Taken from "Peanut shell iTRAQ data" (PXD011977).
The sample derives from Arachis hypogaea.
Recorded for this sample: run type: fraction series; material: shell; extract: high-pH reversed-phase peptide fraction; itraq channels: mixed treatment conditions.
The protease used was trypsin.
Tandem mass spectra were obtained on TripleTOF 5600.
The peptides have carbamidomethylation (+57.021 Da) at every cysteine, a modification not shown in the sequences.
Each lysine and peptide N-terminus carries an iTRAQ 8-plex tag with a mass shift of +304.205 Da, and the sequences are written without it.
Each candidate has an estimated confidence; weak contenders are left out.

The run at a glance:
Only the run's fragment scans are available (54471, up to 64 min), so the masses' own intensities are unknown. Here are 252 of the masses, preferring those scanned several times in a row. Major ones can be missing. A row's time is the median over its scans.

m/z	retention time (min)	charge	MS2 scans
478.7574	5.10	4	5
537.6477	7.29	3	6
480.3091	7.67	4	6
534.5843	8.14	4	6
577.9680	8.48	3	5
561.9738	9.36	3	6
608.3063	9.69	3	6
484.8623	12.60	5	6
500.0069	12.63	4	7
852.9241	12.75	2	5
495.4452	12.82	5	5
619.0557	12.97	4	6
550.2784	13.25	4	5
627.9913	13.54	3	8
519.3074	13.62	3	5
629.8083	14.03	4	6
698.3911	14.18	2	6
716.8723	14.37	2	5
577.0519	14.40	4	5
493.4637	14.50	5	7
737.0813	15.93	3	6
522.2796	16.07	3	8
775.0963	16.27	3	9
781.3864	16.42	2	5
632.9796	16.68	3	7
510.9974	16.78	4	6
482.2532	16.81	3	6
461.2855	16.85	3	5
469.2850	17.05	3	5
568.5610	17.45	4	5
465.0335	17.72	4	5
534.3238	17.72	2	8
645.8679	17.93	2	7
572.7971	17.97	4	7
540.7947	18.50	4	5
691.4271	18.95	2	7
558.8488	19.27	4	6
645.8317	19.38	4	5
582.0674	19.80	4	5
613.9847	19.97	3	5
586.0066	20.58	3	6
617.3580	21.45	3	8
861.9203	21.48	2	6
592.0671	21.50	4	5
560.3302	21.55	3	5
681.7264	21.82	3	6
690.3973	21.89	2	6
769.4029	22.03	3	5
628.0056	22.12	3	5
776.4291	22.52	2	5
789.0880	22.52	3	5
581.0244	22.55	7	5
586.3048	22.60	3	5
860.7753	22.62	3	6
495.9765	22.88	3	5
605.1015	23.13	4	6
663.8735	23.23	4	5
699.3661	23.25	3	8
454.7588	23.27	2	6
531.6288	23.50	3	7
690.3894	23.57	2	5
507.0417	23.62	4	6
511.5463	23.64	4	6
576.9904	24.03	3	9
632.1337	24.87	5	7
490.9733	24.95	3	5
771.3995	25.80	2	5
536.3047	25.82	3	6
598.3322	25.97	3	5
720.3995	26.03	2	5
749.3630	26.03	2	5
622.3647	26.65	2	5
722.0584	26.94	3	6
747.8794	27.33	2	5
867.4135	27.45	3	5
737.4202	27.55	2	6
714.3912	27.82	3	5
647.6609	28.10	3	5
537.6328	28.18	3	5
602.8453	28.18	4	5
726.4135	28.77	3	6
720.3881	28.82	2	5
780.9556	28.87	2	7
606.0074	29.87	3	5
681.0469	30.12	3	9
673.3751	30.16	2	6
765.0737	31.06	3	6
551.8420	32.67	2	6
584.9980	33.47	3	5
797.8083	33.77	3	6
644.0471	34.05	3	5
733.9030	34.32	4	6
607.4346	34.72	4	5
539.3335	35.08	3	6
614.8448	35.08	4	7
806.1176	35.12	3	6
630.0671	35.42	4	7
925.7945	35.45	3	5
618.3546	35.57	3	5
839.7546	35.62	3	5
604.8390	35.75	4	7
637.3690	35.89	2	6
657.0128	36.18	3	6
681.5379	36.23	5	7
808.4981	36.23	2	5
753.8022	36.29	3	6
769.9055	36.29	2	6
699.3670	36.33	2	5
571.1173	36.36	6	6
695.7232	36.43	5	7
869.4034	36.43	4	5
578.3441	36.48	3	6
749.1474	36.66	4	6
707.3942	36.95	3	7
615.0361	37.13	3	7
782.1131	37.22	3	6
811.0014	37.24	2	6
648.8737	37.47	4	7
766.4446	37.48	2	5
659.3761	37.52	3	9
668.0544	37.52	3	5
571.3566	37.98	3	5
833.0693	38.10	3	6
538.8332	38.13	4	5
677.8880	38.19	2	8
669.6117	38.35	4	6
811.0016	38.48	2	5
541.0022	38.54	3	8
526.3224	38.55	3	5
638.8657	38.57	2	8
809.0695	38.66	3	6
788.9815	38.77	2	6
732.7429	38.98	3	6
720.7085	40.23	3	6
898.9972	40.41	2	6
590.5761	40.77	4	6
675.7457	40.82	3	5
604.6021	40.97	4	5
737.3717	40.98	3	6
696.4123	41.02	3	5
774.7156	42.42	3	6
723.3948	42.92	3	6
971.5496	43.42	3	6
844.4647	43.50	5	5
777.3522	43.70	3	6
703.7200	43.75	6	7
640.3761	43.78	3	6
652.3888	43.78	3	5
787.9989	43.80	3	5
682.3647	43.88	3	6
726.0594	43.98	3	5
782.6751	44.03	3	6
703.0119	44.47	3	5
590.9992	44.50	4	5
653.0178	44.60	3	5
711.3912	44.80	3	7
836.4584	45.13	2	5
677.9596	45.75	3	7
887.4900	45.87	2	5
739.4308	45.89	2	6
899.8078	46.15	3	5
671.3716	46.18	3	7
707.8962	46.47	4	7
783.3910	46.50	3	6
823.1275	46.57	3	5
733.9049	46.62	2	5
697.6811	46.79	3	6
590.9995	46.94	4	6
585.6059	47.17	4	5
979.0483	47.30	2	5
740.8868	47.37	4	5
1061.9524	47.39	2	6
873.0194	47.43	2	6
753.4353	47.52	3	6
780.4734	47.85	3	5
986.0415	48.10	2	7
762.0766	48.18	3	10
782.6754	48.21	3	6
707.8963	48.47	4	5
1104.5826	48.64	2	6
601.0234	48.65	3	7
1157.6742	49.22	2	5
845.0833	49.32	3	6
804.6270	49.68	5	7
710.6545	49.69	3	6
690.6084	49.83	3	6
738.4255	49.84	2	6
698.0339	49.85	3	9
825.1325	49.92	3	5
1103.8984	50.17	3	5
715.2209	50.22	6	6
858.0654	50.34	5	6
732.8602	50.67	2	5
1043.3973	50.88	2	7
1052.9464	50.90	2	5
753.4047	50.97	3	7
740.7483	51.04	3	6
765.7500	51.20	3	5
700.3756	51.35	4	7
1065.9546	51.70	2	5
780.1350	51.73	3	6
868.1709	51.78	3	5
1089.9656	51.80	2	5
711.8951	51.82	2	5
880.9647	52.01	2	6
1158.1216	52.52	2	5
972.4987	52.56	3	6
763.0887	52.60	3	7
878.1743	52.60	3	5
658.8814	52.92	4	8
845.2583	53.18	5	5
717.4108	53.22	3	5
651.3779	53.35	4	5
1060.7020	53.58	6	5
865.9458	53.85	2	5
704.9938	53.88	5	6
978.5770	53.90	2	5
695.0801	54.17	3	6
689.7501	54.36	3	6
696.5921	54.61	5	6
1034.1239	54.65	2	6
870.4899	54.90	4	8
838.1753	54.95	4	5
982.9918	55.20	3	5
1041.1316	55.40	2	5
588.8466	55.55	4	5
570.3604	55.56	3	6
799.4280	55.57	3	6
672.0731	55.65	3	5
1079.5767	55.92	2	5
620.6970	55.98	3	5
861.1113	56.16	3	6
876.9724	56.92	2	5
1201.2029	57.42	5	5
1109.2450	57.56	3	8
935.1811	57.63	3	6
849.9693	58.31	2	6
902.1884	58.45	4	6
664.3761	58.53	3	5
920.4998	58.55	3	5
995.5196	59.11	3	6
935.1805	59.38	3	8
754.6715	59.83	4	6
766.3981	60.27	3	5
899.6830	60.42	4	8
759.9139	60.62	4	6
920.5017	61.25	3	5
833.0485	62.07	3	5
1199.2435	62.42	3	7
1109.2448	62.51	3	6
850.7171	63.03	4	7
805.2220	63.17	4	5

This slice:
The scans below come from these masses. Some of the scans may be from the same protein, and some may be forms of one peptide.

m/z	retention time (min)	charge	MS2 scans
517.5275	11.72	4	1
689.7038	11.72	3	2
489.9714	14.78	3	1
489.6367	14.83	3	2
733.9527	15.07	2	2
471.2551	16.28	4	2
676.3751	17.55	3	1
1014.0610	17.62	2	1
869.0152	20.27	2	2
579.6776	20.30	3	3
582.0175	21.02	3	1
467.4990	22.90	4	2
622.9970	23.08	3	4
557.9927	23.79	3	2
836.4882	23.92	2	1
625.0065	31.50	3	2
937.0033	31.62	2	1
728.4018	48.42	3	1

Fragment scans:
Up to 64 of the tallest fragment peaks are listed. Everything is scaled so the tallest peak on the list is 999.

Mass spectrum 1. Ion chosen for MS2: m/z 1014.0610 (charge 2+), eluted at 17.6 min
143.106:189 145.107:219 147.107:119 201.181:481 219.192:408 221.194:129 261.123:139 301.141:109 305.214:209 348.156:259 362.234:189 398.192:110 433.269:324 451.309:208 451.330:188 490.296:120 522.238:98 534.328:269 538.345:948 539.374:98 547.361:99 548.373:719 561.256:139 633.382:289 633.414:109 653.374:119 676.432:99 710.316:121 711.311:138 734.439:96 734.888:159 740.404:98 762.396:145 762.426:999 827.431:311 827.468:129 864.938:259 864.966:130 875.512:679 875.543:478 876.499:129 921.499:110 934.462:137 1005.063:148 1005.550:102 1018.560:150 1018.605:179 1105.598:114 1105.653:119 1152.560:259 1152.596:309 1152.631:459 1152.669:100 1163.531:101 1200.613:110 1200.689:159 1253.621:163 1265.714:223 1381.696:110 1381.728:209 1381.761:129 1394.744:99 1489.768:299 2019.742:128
Suggested sequence: GATVEIPLDSSN(+0.98)SK 0.99
Peak assignments: tag ion (305.214); b_1 (362.234); b_2 (433.269); b_3 (534.328); y_2 (538.345); b_4 (633.382); y_3 (653.374); y_4 (740.404); b_5 (762.426); y_5 (827.431); b_6 (875.512); precursor-H2O(2+) (1005.063); precursor-NH3(2+) (1005.550); y_8 (1152.596); b_9 (1200.689); y_9 (1265.714); y_10 (1394.744); b_12 (1489.768)

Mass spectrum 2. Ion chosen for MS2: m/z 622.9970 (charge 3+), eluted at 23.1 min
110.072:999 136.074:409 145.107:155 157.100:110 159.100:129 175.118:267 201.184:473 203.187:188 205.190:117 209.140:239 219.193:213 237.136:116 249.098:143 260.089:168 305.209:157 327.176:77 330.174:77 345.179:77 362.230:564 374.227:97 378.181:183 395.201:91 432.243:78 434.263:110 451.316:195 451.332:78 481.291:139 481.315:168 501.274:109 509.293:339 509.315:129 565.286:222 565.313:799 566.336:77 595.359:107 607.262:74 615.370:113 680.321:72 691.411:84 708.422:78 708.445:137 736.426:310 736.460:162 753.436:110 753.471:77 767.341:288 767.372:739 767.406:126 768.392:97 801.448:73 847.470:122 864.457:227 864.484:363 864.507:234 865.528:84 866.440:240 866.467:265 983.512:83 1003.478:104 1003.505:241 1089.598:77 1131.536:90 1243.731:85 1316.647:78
Suggested sequence: GFNLQHVSDGLYGR 0.99
Peak assignments: immonium H (110.072); immonium Y (136.074); y_1 (175.118); int SDG (260.089); tag ion (305.209); b_1 (362.230); y_3-NH3 (378.181); y_3 (395.201); a_2 (481.315); b_6(2+) (501.274); b_2 (509.293); y_5 (565.313); a_3 (595.359); y_6 (680.321); b_4 (736.426); y_7 (767.372); b_5-NH3 (847.470); b_5 (864.484); y_8 (866.440); b_6-H2O (983.512); y_9 (1003.505); y_10 (1131.536)

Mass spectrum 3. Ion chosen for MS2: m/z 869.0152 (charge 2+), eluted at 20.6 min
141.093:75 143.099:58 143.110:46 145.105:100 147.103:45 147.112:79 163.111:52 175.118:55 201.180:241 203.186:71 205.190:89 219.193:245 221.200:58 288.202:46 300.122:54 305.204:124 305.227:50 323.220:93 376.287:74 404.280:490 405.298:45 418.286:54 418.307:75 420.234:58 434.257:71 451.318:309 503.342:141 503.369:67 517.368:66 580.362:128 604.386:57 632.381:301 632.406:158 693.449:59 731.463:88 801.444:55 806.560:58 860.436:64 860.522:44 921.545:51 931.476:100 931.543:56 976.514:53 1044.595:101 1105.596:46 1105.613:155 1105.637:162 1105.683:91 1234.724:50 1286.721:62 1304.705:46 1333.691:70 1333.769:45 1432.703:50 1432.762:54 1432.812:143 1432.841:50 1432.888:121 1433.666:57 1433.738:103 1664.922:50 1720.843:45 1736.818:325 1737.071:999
Suggested sequence: VVEPSDIIEK 0.99
Peak assignments: a_1 (376.287); b_1 (404.280); y_1 (451.318); b_2 (503.342); y_2 (580.362); a_3 (604.386); b_3 (632.381); y_3 (693.449); y_5 (921.545); b_7 (1044.595); y_7 (1105.637); b_9 (1286.721); y_9 (1333.769)

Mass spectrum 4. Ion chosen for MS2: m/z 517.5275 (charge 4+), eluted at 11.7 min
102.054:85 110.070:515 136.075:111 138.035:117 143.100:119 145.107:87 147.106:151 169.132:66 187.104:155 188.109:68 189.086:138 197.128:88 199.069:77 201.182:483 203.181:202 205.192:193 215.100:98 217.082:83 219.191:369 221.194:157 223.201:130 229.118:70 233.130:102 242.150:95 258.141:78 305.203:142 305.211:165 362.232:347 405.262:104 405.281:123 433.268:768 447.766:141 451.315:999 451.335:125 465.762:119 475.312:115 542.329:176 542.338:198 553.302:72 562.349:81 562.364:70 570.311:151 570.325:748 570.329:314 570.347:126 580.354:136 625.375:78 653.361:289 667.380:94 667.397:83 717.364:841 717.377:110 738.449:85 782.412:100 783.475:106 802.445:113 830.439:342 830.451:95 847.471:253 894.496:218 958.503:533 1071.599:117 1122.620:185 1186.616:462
Suggested sequence: GAHM(+15.99)LQIDVDSEK 0.99
Peak assignments: immonium E (102.054); immonium H (110.070); int SE-CO (189.086); int SE-H2O (199.069); int DV (215.100); int SE (217.082); int ID (229.118); int LQ (242.150); tag ion (305.211); b_1 (362.232); a_2 (405.281); b_2 (433.268); y_1 (451.315); a_3 (542.338); y_2-H2O (562.349); b_3 (570.329); y_2 (580.354); b_4-CH4SO (653.361); y_3 (667.397); b_4 (717.364); y_4 (782.412); b_5 (830.451); b_6 (958.503); b_7 (1071.599); b_8-CH4SO (1122.620); b_8 (1186.616)

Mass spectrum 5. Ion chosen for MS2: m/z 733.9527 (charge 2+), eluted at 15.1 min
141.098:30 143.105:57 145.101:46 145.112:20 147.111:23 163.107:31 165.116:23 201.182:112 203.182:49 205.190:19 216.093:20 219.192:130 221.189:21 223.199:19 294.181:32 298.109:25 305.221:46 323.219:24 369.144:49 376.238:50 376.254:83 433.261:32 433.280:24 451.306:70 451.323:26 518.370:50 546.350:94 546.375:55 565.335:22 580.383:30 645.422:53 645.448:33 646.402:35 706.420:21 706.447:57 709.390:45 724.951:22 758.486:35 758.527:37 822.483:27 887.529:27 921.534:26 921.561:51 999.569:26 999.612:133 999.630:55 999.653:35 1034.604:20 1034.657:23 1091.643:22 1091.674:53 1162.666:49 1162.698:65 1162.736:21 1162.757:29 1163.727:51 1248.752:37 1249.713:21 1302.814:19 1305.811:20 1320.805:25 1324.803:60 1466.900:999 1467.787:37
Suggested sequence: AGIVIEEK 0.99
Peak assignments: b_1 (376.254); b_2 (433.280); y_1 (451.323); a_3 (518.370); b_3 (546.350); b_4 (645.422); y_3 (709.390); precursor-H2O(2+) (724.951); b_5 (758.527); y_4 (822.483); y_5 (921.561); y_6 (1034.657); y_7 (1091.674)

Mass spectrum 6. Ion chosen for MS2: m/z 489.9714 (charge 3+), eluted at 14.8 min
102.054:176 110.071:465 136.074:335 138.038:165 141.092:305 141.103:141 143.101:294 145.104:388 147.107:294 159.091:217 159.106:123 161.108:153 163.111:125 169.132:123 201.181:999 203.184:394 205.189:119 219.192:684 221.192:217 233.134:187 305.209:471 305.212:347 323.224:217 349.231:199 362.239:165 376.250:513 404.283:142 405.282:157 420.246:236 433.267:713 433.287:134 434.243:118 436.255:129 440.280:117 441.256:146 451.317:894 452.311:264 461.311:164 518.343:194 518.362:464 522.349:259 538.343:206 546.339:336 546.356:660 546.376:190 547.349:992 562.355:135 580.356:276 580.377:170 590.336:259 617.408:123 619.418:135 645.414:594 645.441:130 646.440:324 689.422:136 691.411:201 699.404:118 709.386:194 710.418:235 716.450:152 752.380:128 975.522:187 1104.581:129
Suggested sequence: AGIVIEEK picked at isotope +1 0.99
Peak assignments: immonium E (102.054); tag ion (305.212); b_1 (376.250); a_2 (405.282); b_2 (433.267); y_1 (451.317); a_3 (518.362); y_7(2+) (546.339); b_3 (546.356); y_2-H2O (562.355); y_2 (580.356); b_4 (645.414)

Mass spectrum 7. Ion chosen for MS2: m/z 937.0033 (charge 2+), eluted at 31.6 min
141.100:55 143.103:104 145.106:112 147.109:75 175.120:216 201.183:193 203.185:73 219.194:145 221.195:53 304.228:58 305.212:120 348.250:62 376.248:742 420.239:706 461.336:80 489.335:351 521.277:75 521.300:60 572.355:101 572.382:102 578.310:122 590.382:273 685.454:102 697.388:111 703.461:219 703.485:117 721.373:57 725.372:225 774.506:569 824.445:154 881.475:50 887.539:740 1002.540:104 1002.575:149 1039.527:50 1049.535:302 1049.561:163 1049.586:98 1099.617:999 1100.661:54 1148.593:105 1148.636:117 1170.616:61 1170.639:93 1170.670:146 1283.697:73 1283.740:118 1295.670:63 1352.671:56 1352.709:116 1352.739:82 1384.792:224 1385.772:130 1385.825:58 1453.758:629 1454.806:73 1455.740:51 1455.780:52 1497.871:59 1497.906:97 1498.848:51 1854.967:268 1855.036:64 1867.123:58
Suggested sequence: DTGFVGSALTSNMIR 0.90
Peak assignments: y_1 (175.120); tag ion (305.212); b_1 (420.239); b_2 (521.277); b_3 (578.310); y_6 (721.373); b_4 (725.372); b_5 (824.445); b_6 (881.475); b_8 (1039.527); y_10 (1049.535); y_11 (1148.593); y_12 (1295.670); y_13 (1352.709); y_14 (1453.758)

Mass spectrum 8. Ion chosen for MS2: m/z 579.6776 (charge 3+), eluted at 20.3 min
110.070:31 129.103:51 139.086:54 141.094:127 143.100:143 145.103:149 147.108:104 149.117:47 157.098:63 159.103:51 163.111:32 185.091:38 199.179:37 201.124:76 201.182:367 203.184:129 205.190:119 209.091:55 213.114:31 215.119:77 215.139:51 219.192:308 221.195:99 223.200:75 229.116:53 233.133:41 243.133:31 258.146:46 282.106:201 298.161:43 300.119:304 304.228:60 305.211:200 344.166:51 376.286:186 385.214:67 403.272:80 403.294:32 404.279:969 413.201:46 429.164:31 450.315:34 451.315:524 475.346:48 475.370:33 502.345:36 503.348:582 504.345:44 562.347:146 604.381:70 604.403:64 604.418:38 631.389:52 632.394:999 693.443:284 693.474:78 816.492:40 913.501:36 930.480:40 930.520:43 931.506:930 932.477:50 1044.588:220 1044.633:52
Same neutral mass as scan 3, in a different charge state and at about the same time. The peaks in common include that scan's b_1, b_2, b_3, b_7, y_1 and y_3.
Suggested sequence: VVEPSDIIEK 0.99
Peak assignments: int PS-CO (157.098); int PS (185.091); int VE-CO (201.124); int IE-CO (215.139); int VE (229.116); int IE (243.133); int PSD-H2O (282.106); int PSD (300.119); tag ion (305.211); a_1 (376.286); b_1 (404.279); int VEPS (413.201); int EPSD (429.164); y_1 (451.315); a_2 (475.346); b_2 (503.348); y_2-H2O (562.347); a_3 (604.403); b_3 (632.394); y_3 (693.443); b_5 (816.492); b_6-H2O (913.501); b_6 (931.506); b_7 (1044.588)

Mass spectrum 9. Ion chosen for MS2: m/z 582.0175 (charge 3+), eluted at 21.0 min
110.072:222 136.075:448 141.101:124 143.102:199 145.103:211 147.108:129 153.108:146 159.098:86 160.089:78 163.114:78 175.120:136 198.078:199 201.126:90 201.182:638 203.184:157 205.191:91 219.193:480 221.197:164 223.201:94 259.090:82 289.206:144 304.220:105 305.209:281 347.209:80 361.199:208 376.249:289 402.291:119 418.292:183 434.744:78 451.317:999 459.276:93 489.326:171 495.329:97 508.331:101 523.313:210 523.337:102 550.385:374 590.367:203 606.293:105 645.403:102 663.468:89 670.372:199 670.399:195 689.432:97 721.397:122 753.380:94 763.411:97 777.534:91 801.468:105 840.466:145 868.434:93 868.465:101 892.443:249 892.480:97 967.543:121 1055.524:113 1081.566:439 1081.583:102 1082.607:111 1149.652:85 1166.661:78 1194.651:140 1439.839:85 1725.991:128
Suggested sequence: RMEFVNLVK 0.99
Peak assignments: b_3(2+) (361.199); b_4(2+) (434.744); y_1 (451.317); y_2 (550.385); y_3 (663.468); b_3 (721.397); a_4 (840.466); b_4 (868.465); b_5 (967.543); b_6 (1081.583); a_7 (1166.661); b_7 (1194.651)

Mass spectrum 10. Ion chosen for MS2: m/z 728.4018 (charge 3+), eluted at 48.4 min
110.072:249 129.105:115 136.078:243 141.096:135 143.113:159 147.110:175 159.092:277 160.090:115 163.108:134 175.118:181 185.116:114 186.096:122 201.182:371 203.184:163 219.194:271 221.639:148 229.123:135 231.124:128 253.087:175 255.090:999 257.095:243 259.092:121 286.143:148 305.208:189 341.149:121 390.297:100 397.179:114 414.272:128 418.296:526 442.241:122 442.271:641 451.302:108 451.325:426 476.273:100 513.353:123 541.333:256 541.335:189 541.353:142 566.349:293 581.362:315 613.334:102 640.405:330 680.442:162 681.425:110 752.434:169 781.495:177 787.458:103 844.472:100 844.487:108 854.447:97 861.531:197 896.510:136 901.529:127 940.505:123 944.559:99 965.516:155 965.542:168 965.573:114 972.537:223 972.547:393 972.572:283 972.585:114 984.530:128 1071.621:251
Suggested sequence: LYVTN(+0.98)SLFSTWDK 0.98
Peak assignments: immonium Y (136.078); immonium W (159.092); a_1 (390.297); b_1 (418.296); y_1 (451.325); y_2 (566.349); b_2 (581.362); b_3 (680.442); y_3 (752.434); b_4 (781.495); b_5 (896.510); y_5 (940.505); b_6-H2O (965.516)

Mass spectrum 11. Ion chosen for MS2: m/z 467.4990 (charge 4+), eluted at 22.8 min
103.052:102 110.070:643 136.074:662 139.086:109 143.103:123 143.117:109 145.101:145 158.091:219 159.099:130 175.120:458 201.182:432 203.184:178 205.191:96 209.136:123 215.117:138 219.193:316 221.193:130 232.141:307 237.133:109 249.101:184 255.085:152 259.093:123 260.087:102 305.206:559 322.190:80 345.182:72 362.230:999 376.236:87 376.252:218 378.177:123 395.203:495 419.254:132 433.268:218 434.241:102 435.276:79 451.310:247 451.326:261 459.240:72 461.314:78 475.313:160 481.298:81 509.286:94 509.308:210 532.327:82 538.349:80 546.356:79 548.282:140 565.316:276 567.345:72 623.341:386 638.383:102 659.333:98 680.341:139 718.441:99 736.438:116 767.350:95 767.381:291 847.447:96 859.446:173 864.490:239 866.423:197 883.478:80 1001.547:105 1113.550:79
Same neutral mass as scan 2, in a different charge state and at about the same time. Shared peaks include that scan's b_1, b_4, b_5, y_1, y_3, y_5, y_7 and y_8.
Suggested sequence: GFNLQHVSDGLYGR 0.99
Peak assignments: immonium H (110.070); immonium Y (136.074); y_1-NH3 (158.091); y_1 (175.120); y_2-NH3 (215.117); y_2 (232.141); int HV (237.133); int SDG (260.087); b_1 (362.230); y_3-NH3 (378.177); y_3 (395.203); a_2 (481.298); b_2 (509.308); y_5-NH3 (548.282); y_5 (565.316); b_3 (623.341); y_6 (680.341); b_4 (736.438); y_7 (767.381); b_5-NH3 (847.447); b_5 (864.490); y_8 (866.423); b_6 (1001.547); y_10-H2O (1113.550)

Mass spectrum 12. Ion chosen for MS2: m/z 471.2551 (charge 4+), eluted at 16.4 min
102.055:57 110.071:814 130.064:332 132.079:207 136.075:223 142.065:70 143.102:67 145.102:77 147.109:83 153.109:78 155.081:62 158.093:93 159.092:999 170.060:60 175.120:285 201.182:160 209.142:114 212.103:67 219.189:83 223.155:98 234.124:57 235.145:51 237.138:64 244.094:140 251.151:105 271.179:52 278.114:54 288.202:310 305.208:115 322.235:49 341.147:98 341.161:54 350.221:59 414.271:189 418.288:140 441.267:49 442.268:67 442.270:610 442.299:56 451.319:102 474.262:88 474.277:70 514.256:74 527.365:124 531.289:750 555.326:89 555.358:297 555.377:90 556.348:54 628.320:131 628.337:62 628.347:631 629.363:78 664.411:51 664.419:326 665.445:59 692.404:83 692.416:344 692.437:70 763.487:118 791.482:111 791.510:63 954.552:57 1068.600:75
Suggested sequence: HLHVYNWPGGELR 0.99
Peak assignments: immonium E (102.055); immonium H (110.071); immonium Y (136.075); int PG (155.081); y_1-NH3 (158.093); immonium W (159.092); y_1 (175.120); int PGG (212.103); int LH-CO (223.155); int GGE (244.094); int LH (251.151); y_2-NH3 (271.179); int YN (278.114); y_2 (288.202); int PGGE (341.147); int WPG (341.161); int LHV (350.221); a_1 (414.271); b_1 (442.270); y_4 (474.262); y_5-NH3 (514.256); a_2 (527.365); y_5 (531.289); b_2 (555.358); y_6 (628.337); a_3 (664.419); b_3 (692.416); a_4 (763.487); b_4 (791.482); b_5 (954.552); b_6 (1068.600)

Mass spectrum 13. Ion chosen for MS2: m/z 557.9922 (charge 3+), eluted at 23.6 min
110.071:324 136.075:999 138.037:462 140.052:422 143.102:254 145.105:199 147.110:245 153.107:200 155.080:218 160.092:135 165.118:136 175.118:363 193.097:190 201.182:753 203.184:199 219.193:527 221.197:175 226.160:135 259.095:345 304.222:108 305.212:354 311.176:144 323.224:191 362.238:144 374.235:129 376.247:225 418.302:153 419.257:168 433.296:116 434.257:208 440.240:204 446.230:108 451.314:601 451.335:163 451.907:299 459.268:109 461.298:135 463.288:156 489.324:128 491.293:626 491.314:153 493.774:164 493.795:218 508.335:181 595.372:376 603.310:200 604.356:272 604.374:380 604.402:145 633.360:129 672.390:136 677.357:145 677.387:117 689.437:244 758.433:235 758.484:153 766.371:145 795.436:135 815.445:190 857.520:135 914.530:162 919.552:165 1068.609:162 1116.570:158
Suggested sequence: WIPGVGYSGK 0.99
Peak assignments: immonium Y (136.075); y_1(2+) (226.160); tag ion (305.212); y_1 (451.314); b_1 (491.293); y_2-NH3 (491.314); y_2 (508.335); y_3 (595.372); b_2 (604.374); y_4 (758.433); y_5 (815.445); b_5 (857.520); b_6 (914.530); y_8 (1068.609)

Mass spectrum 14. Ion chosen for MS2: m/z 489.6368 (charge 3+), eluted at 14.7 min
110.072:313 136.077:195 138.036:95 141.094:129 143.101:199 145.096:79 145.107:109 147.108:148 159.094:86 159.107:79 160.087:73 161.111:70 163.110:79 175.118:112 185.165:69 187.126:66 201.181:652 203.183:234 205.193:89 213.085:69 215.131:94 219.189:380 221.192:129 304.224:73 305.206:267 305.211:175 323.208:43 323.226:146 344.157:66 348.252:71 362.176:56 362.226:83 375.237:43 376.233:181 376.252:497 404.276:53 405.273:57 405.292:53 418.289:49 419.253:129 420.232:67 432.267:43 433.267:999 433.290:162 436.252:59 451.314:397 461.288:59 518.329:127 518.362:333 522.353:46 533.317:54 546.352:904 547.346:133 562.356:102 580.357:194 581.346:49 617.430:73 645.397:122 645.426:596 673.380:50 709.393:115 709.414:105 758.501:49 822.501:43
The same neutral mass as scan 5, at another charge and at about the same time. Shared peaks include that scan's b_1, b_3, b_4, y_1, y_3 and y_4.
Suggested sequence: AGIVIEEK 0.99
Peak assignments: tag ion (305.211); a_1 (348.252); b_1 (376.252); a_2 (405.273); b_2 (433.267); y_1 (451.314); y_5(2+) (461.288); a_3 (518.362); b_3 (546.352); y_2-H2O (562.356); y_2 (580.357); b_4 (645.426); y_3 (709.393); b_5 (758.501); y_4 (822.501)

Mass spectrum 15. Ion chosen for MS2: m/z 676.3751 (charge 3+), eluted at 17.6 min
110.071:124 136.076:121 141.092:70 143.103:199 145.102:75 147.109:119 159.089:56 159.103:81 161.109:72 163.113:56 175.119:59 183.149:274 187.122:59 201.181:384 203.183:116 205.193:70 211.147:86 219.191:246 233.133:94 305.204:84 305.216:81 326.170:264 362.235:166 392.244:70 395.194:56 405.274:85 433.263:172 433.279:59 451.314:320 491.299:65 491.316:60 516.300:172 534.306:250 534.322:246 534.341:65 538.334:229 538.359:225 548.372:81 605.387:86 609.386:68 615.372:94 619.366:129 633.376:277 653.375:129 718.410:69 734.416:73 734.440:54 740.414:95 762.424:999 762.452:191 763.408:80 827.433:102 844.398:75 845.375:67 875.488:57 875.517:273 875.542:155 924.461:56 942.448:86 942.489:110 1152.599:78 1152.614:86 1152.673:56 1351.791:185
Same neutral mass as scan 1, in a different charge state and at about the same time. Recurring here: that scan's b_4, b_5, b_6, y_2, y_3, y_4, y_5 and y_8.
Suggested sequence: GATVEIPLDSSN(+0.98)SK 0.99
Peak assignments: int PLD (326.170); b_1 (362.235); a_2 (405.274); b_2 (433.279); y_1 (451.314); b_3-H2O (516.300); b_3 (534.322); y_2 (538.359); b_4-H2O (615.372); b_4 (633.376); y_3 (653.375); y_4 (740.414); b_5 (762.424); y_5 (827.433); b_6 (875.517); y_6-H2O (924.461); y_8 (1152.599)

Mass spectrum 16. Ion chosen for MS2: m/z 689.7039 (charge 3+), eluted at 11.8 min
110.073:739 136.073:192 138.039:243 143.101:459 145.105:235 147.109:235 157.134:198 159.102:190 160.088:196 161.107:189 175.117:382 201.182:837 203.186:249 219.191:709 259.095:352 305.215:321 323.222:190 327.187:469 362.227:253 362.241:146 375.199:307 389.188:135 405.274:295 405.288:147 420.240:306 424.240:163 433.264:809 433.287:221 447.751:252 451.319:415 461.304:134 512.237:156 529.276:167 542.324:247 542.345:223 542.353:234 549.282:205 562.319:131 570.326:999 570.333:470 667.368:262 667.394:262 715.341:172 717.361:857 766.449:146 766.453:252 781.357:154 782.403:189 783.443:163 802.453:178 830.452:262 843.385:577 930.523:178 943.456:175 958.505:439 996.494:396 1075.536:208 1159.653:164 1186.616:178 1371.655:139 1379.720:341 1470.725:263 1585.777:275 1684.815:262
The same neutral mass as scan 4, at another charge and at about the same time. The peaks in common include scan 4's b_2, b_3, b_4, b_5, b_6, b_8, y_1 and y_3.
Suggested sequence: GAHM(+15.99)LQIDVDSEK 0.99
Peak assignments: immonium H (110.073); tag ion (305.215); b_1 (362.241); int M(+15.99)LQ (389.188); a_2 (405.274); b_2 (433.264); y_1 (451.319); a_3 (542.345); b_3 (570.333); y_9-NH3(2+) (667.368); y_3 (667.394); b_4 (717.361); b_5-CH4SO (766.453); a_5 (802.453); b_5 (830.452); b_6 (958.505); b_8 (1186.616); b_11-NH3 (1470.725)

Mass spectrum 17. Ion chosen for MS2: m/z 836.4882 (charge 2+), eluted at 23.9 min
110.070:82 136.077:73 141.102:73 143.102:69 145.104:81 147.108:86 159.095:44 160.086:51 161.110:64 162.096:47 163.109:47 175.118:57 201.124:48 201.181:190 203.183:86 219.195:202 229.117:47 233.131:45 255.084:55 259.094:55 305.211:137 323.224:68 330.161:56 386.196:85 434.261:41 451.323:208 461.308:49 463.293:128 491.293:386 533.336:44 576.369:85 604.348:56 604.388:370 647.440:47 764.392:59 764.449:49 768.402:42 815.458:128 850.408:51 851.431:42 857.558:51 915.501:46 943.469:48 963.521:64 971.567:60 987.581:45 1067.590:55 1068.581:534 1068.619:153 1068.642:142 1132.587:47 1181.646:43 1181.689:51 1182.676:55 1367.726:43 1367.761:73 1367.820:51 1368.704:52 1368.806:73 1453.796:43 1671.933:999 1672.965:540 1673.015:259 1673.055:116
Same neutral mass as scan 13, in a different charge state and at about the same time. Recurring here: that scan's b_1, y_1 and y_5.
Suggested sequence: WIPGVGYSGK 0.90
Peak assignments: immonium Y (136.077); immonium W (159.095); tag ion (305.211); y_1 (451.323); a_1 (463.293); b_1 (491.293); y_5 (815.458); y_9 (1181.689)

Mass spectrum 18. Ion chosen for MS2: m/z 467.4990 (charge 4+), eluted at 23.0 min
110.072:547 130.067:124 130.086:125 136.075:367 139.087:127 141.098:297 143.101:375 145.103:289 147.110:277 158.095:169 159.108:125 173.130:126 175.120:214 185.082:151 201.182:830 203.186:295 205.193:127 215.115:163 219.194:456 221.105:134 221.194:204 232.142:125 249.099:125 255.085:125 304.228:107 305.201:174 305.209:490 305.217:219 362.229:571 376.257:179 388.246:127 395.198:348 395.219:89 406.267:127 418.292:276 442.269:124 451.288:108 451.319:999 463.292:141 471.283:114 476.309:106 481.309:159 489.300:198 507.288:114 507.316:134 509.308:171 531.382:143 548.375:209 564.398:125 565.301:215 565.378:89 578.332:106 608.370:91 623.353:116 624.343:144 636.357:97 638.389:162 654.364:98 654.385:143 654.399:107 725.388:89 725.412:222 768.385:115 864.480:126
Same precursor as scan 11 and at about the same time. Recurring here: scan 11's b_1, b_2, b_3, b_5, y_1, y_2 and y_3.
Suggested sequence: GFNLQHVSDGLYGR 0.99
Peak assignments: immonium H (110.072); immonium Y (136.075); y_1-NH3 (158.095); y_1 (175.120); y_2-NH3 (215.115); y_2 (232.142); b_1 (362.229); y_3 (395.198); a_2 (481.309); b_2 (509.308); y_5 (565.301); b_3 (623.353); b_5 (864.480)

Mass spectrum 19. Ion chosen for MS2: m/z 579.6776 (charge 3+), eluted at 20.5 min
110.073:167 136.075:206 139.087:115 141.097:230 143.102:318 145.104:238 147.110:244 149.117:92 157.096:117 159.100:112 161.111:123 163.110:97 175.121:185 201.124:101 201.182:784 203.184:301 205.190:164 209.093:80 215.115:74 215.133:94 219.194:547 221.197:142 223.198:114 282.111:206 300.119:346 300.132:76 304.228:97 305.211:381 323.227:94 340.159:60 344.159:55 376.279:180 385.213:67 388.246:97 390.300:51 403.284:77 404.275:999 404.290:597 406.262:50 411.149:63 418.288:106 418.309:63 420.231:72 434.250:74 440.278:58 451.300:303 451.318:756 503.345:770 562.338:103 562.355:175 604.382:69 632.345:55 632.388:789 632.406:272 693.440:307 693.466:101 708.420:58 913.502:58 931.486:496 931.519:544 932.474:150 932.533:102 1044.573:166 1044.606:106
The same precursor as scan 8 and at about the same time. Shared peaks include scan 8's b_1, b_2, b_3, b_6, b_7, y_1 and y_3.
Suggested sequence: VVEPSDIIEK 0.99
Peak assignments: int PSD (300.119); tag ion (305.211); a_1 (376.279); b_1 (404.275); y_1 (451.318); b_2 (503.345); y_2-H2O (562.355); a_3 (604.382); b_3 (632.388); y_3 (693.440); b_6-H2O (913.502); b_6 (931.519); b_7 (1044.573)

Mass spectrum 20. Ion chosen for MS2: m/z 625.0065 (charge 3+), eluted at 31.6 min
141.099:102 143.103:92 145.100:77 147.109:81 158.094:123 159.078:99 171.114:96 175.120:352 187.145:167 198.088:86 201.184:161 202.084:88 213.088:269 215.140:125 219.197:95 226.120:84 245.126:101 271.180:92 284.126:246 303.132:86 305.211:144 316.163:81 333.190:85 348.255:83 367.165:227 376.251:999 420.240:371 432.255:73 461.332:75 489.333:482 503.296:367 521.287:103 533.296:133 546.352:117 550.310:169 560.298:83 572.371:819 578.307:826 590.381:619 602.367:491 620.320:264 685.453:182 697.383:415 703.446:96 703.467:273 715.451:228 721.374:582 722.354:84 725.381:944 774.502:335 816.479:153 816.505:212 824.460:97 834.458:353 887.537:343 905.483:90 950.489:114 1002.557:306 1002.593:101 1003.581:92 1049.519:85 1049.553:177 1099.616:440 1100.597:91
The same neutral mass as scan 7, in a different charge state and at about the same time. The peaks in common include scan 7's b_1, b_2, b_3, b_4, b_5, y_1, y_6 and y_10.
Suggested sequence: DTGFVGSALTSNMIR 0.90
Peak assignments: y_1-NH3 (158.094); y_1 (175.120); y_2-NH3 (271.180); int TSN (303.132); b_1 (420.240); b_2 (521.287); y_4 (533.296); a_3 (550.310); b_3-H2O (560.298); b_3 (578.307); y_5 (620.320); a_4 (697.383); y_6 (721.374); b_4 (725.381); b_5 (824.460); y_7 (834.458); y_8 (905.483); b_7-H2O (950.489); y_10 (1049.553)

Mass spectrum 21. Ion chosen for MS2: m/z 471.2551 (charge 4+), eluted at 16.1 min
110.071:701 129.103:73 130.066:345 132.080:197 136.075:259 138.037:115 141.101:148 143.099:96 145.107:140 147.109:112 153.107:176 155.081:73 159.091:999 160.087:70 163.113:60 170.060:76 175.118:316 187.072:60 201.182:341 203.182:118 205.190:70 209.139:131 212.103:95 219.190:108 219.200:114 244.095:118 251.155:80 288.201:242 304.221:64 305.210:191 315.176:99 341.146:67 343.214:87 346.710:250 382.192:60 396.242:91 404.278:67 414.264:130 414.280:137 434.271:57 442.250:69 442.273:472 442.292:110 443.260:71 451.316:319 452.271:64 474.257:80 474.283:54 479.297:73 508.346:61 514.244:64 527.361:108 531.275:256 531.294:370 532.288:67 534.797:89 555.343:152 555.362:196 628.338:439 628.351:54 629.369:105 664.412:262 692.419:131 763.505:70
The same precursor as scan 12 and at about the same time. Recurring here: scan 12's b_1, b_2, b_3, y_1, y_2, y_5 and y_6.
Suggested sequence: HLHVYNWPGGELR 0.99
Peak assignments: immonium H (110.071); immonium Y (136.075); int PG (155.081); immonium W (159.091); y_1 (175.118); int GE (187.072); int PGG (212.103); y_2 (288.201); tag ion (305.210); int PGGE (341.146); b_3(2+) (346.710); b_4(2+) (396.242); a_1 (414.280); b_1 (442.273); a_2 (527.361); y_5 (531.294); b_6(2+) (534.797); b_2 (555.362); y_6 (628.338); a_3 (664.412); b_3 (692.419)

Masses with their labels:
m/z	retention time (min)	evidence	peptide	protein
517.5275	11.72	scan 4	GAHM(+15.99)LQIDVDSEK	Methanethiol oxidase (A0A444ZBQ0)
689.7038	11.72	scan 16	GAHM(+15.99)LQIDVDSEK	Methanethiol oxidase (A0A444ZBQ0)
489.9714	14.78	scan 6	AGIVIEEK picked at isotope +1	Secretory carrier-associated membrane protein (A0A445A574)
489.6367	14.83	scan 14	AGIVIEEK	Secretory carrier-associated membrane protein (A0A445A574)
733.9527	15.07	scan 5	AGIVIEEK	Secretory carrier-associated membrane protein (A0A445A574)
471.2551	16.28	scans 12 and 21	HLHVYNWPGGELR	Methanethiol oxidase (A0A444ZBQ0)
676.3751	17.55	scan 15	GATVEIPLDSSN(+0.98)SK	Secretory carrier-associated membrane protein (A0A445A574)
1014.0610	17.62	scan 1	GATVEIPLDSSN(+0.98)SK	Secretory carrier-associated membrane protein (A0A445A574)
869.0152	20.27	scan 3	VVEPSDIIEK	Methanethiol oxidase (A0A444ZBQ0)
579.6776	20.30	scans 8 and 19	VVEPSDIIEK	Methanethiol oxidase (A0A444ZBQ0)
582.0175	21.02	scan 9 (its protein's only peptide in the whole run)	RMEFVNLVK	4-hydroxy-tetrahydrodipicolinate synthase (A0A444ZLG2) (rests on one peptide)
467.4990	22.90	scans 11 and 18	GFNLQHVSDGLYGR	Methanethiol oxidase (A0A444ZBQ0)
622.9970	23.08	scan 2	GFNLQHVSDGLYGR	Methanethiol oxidase (A0A444ZBQ0)
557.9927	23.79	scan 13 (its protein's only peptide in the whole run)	WIPGVGYSGK	Uncharacterized protein (A0A445BEX1) (rests on one peptide)
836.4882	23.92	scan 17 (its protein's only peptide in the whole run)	WIPGVGYSGK	Uncharacterized protein (A0A445BEX1) (rests on one peptide)
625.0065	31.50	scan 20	DTGFVGSALTSNMIR	Methanethiol oxidase (A0A444ZBQ0)
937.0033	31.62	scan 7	DTGFVGSALTSNMIR	Methanethiol oxidase (A0A444ZBQ0)
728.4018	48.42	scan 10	LYVTN(+0.98)SLFSTWDK	Methanethiol oxidase (A0A444ZBQ0)

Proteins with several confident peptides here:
- Scans 1, 5, 6, 14 and 15: 2 peptides of Secretory carrier-associated membrane protein (Ahy_B03g066912, A0A445A574). These scans cover residues 60-73 and 106-113 of its 303 residues.
- Scans 2, 3, 4, 7, 8, 10, 11, 12, 16, 18, 19, 20 and 21: 6 peptides of Methanethiol oxidase (Ahy_B04g069106, A0A444ZBQ0). These scans cover residues 127-136, 219-245, 288-302, 425-437 and 447-459 of its 498 residues.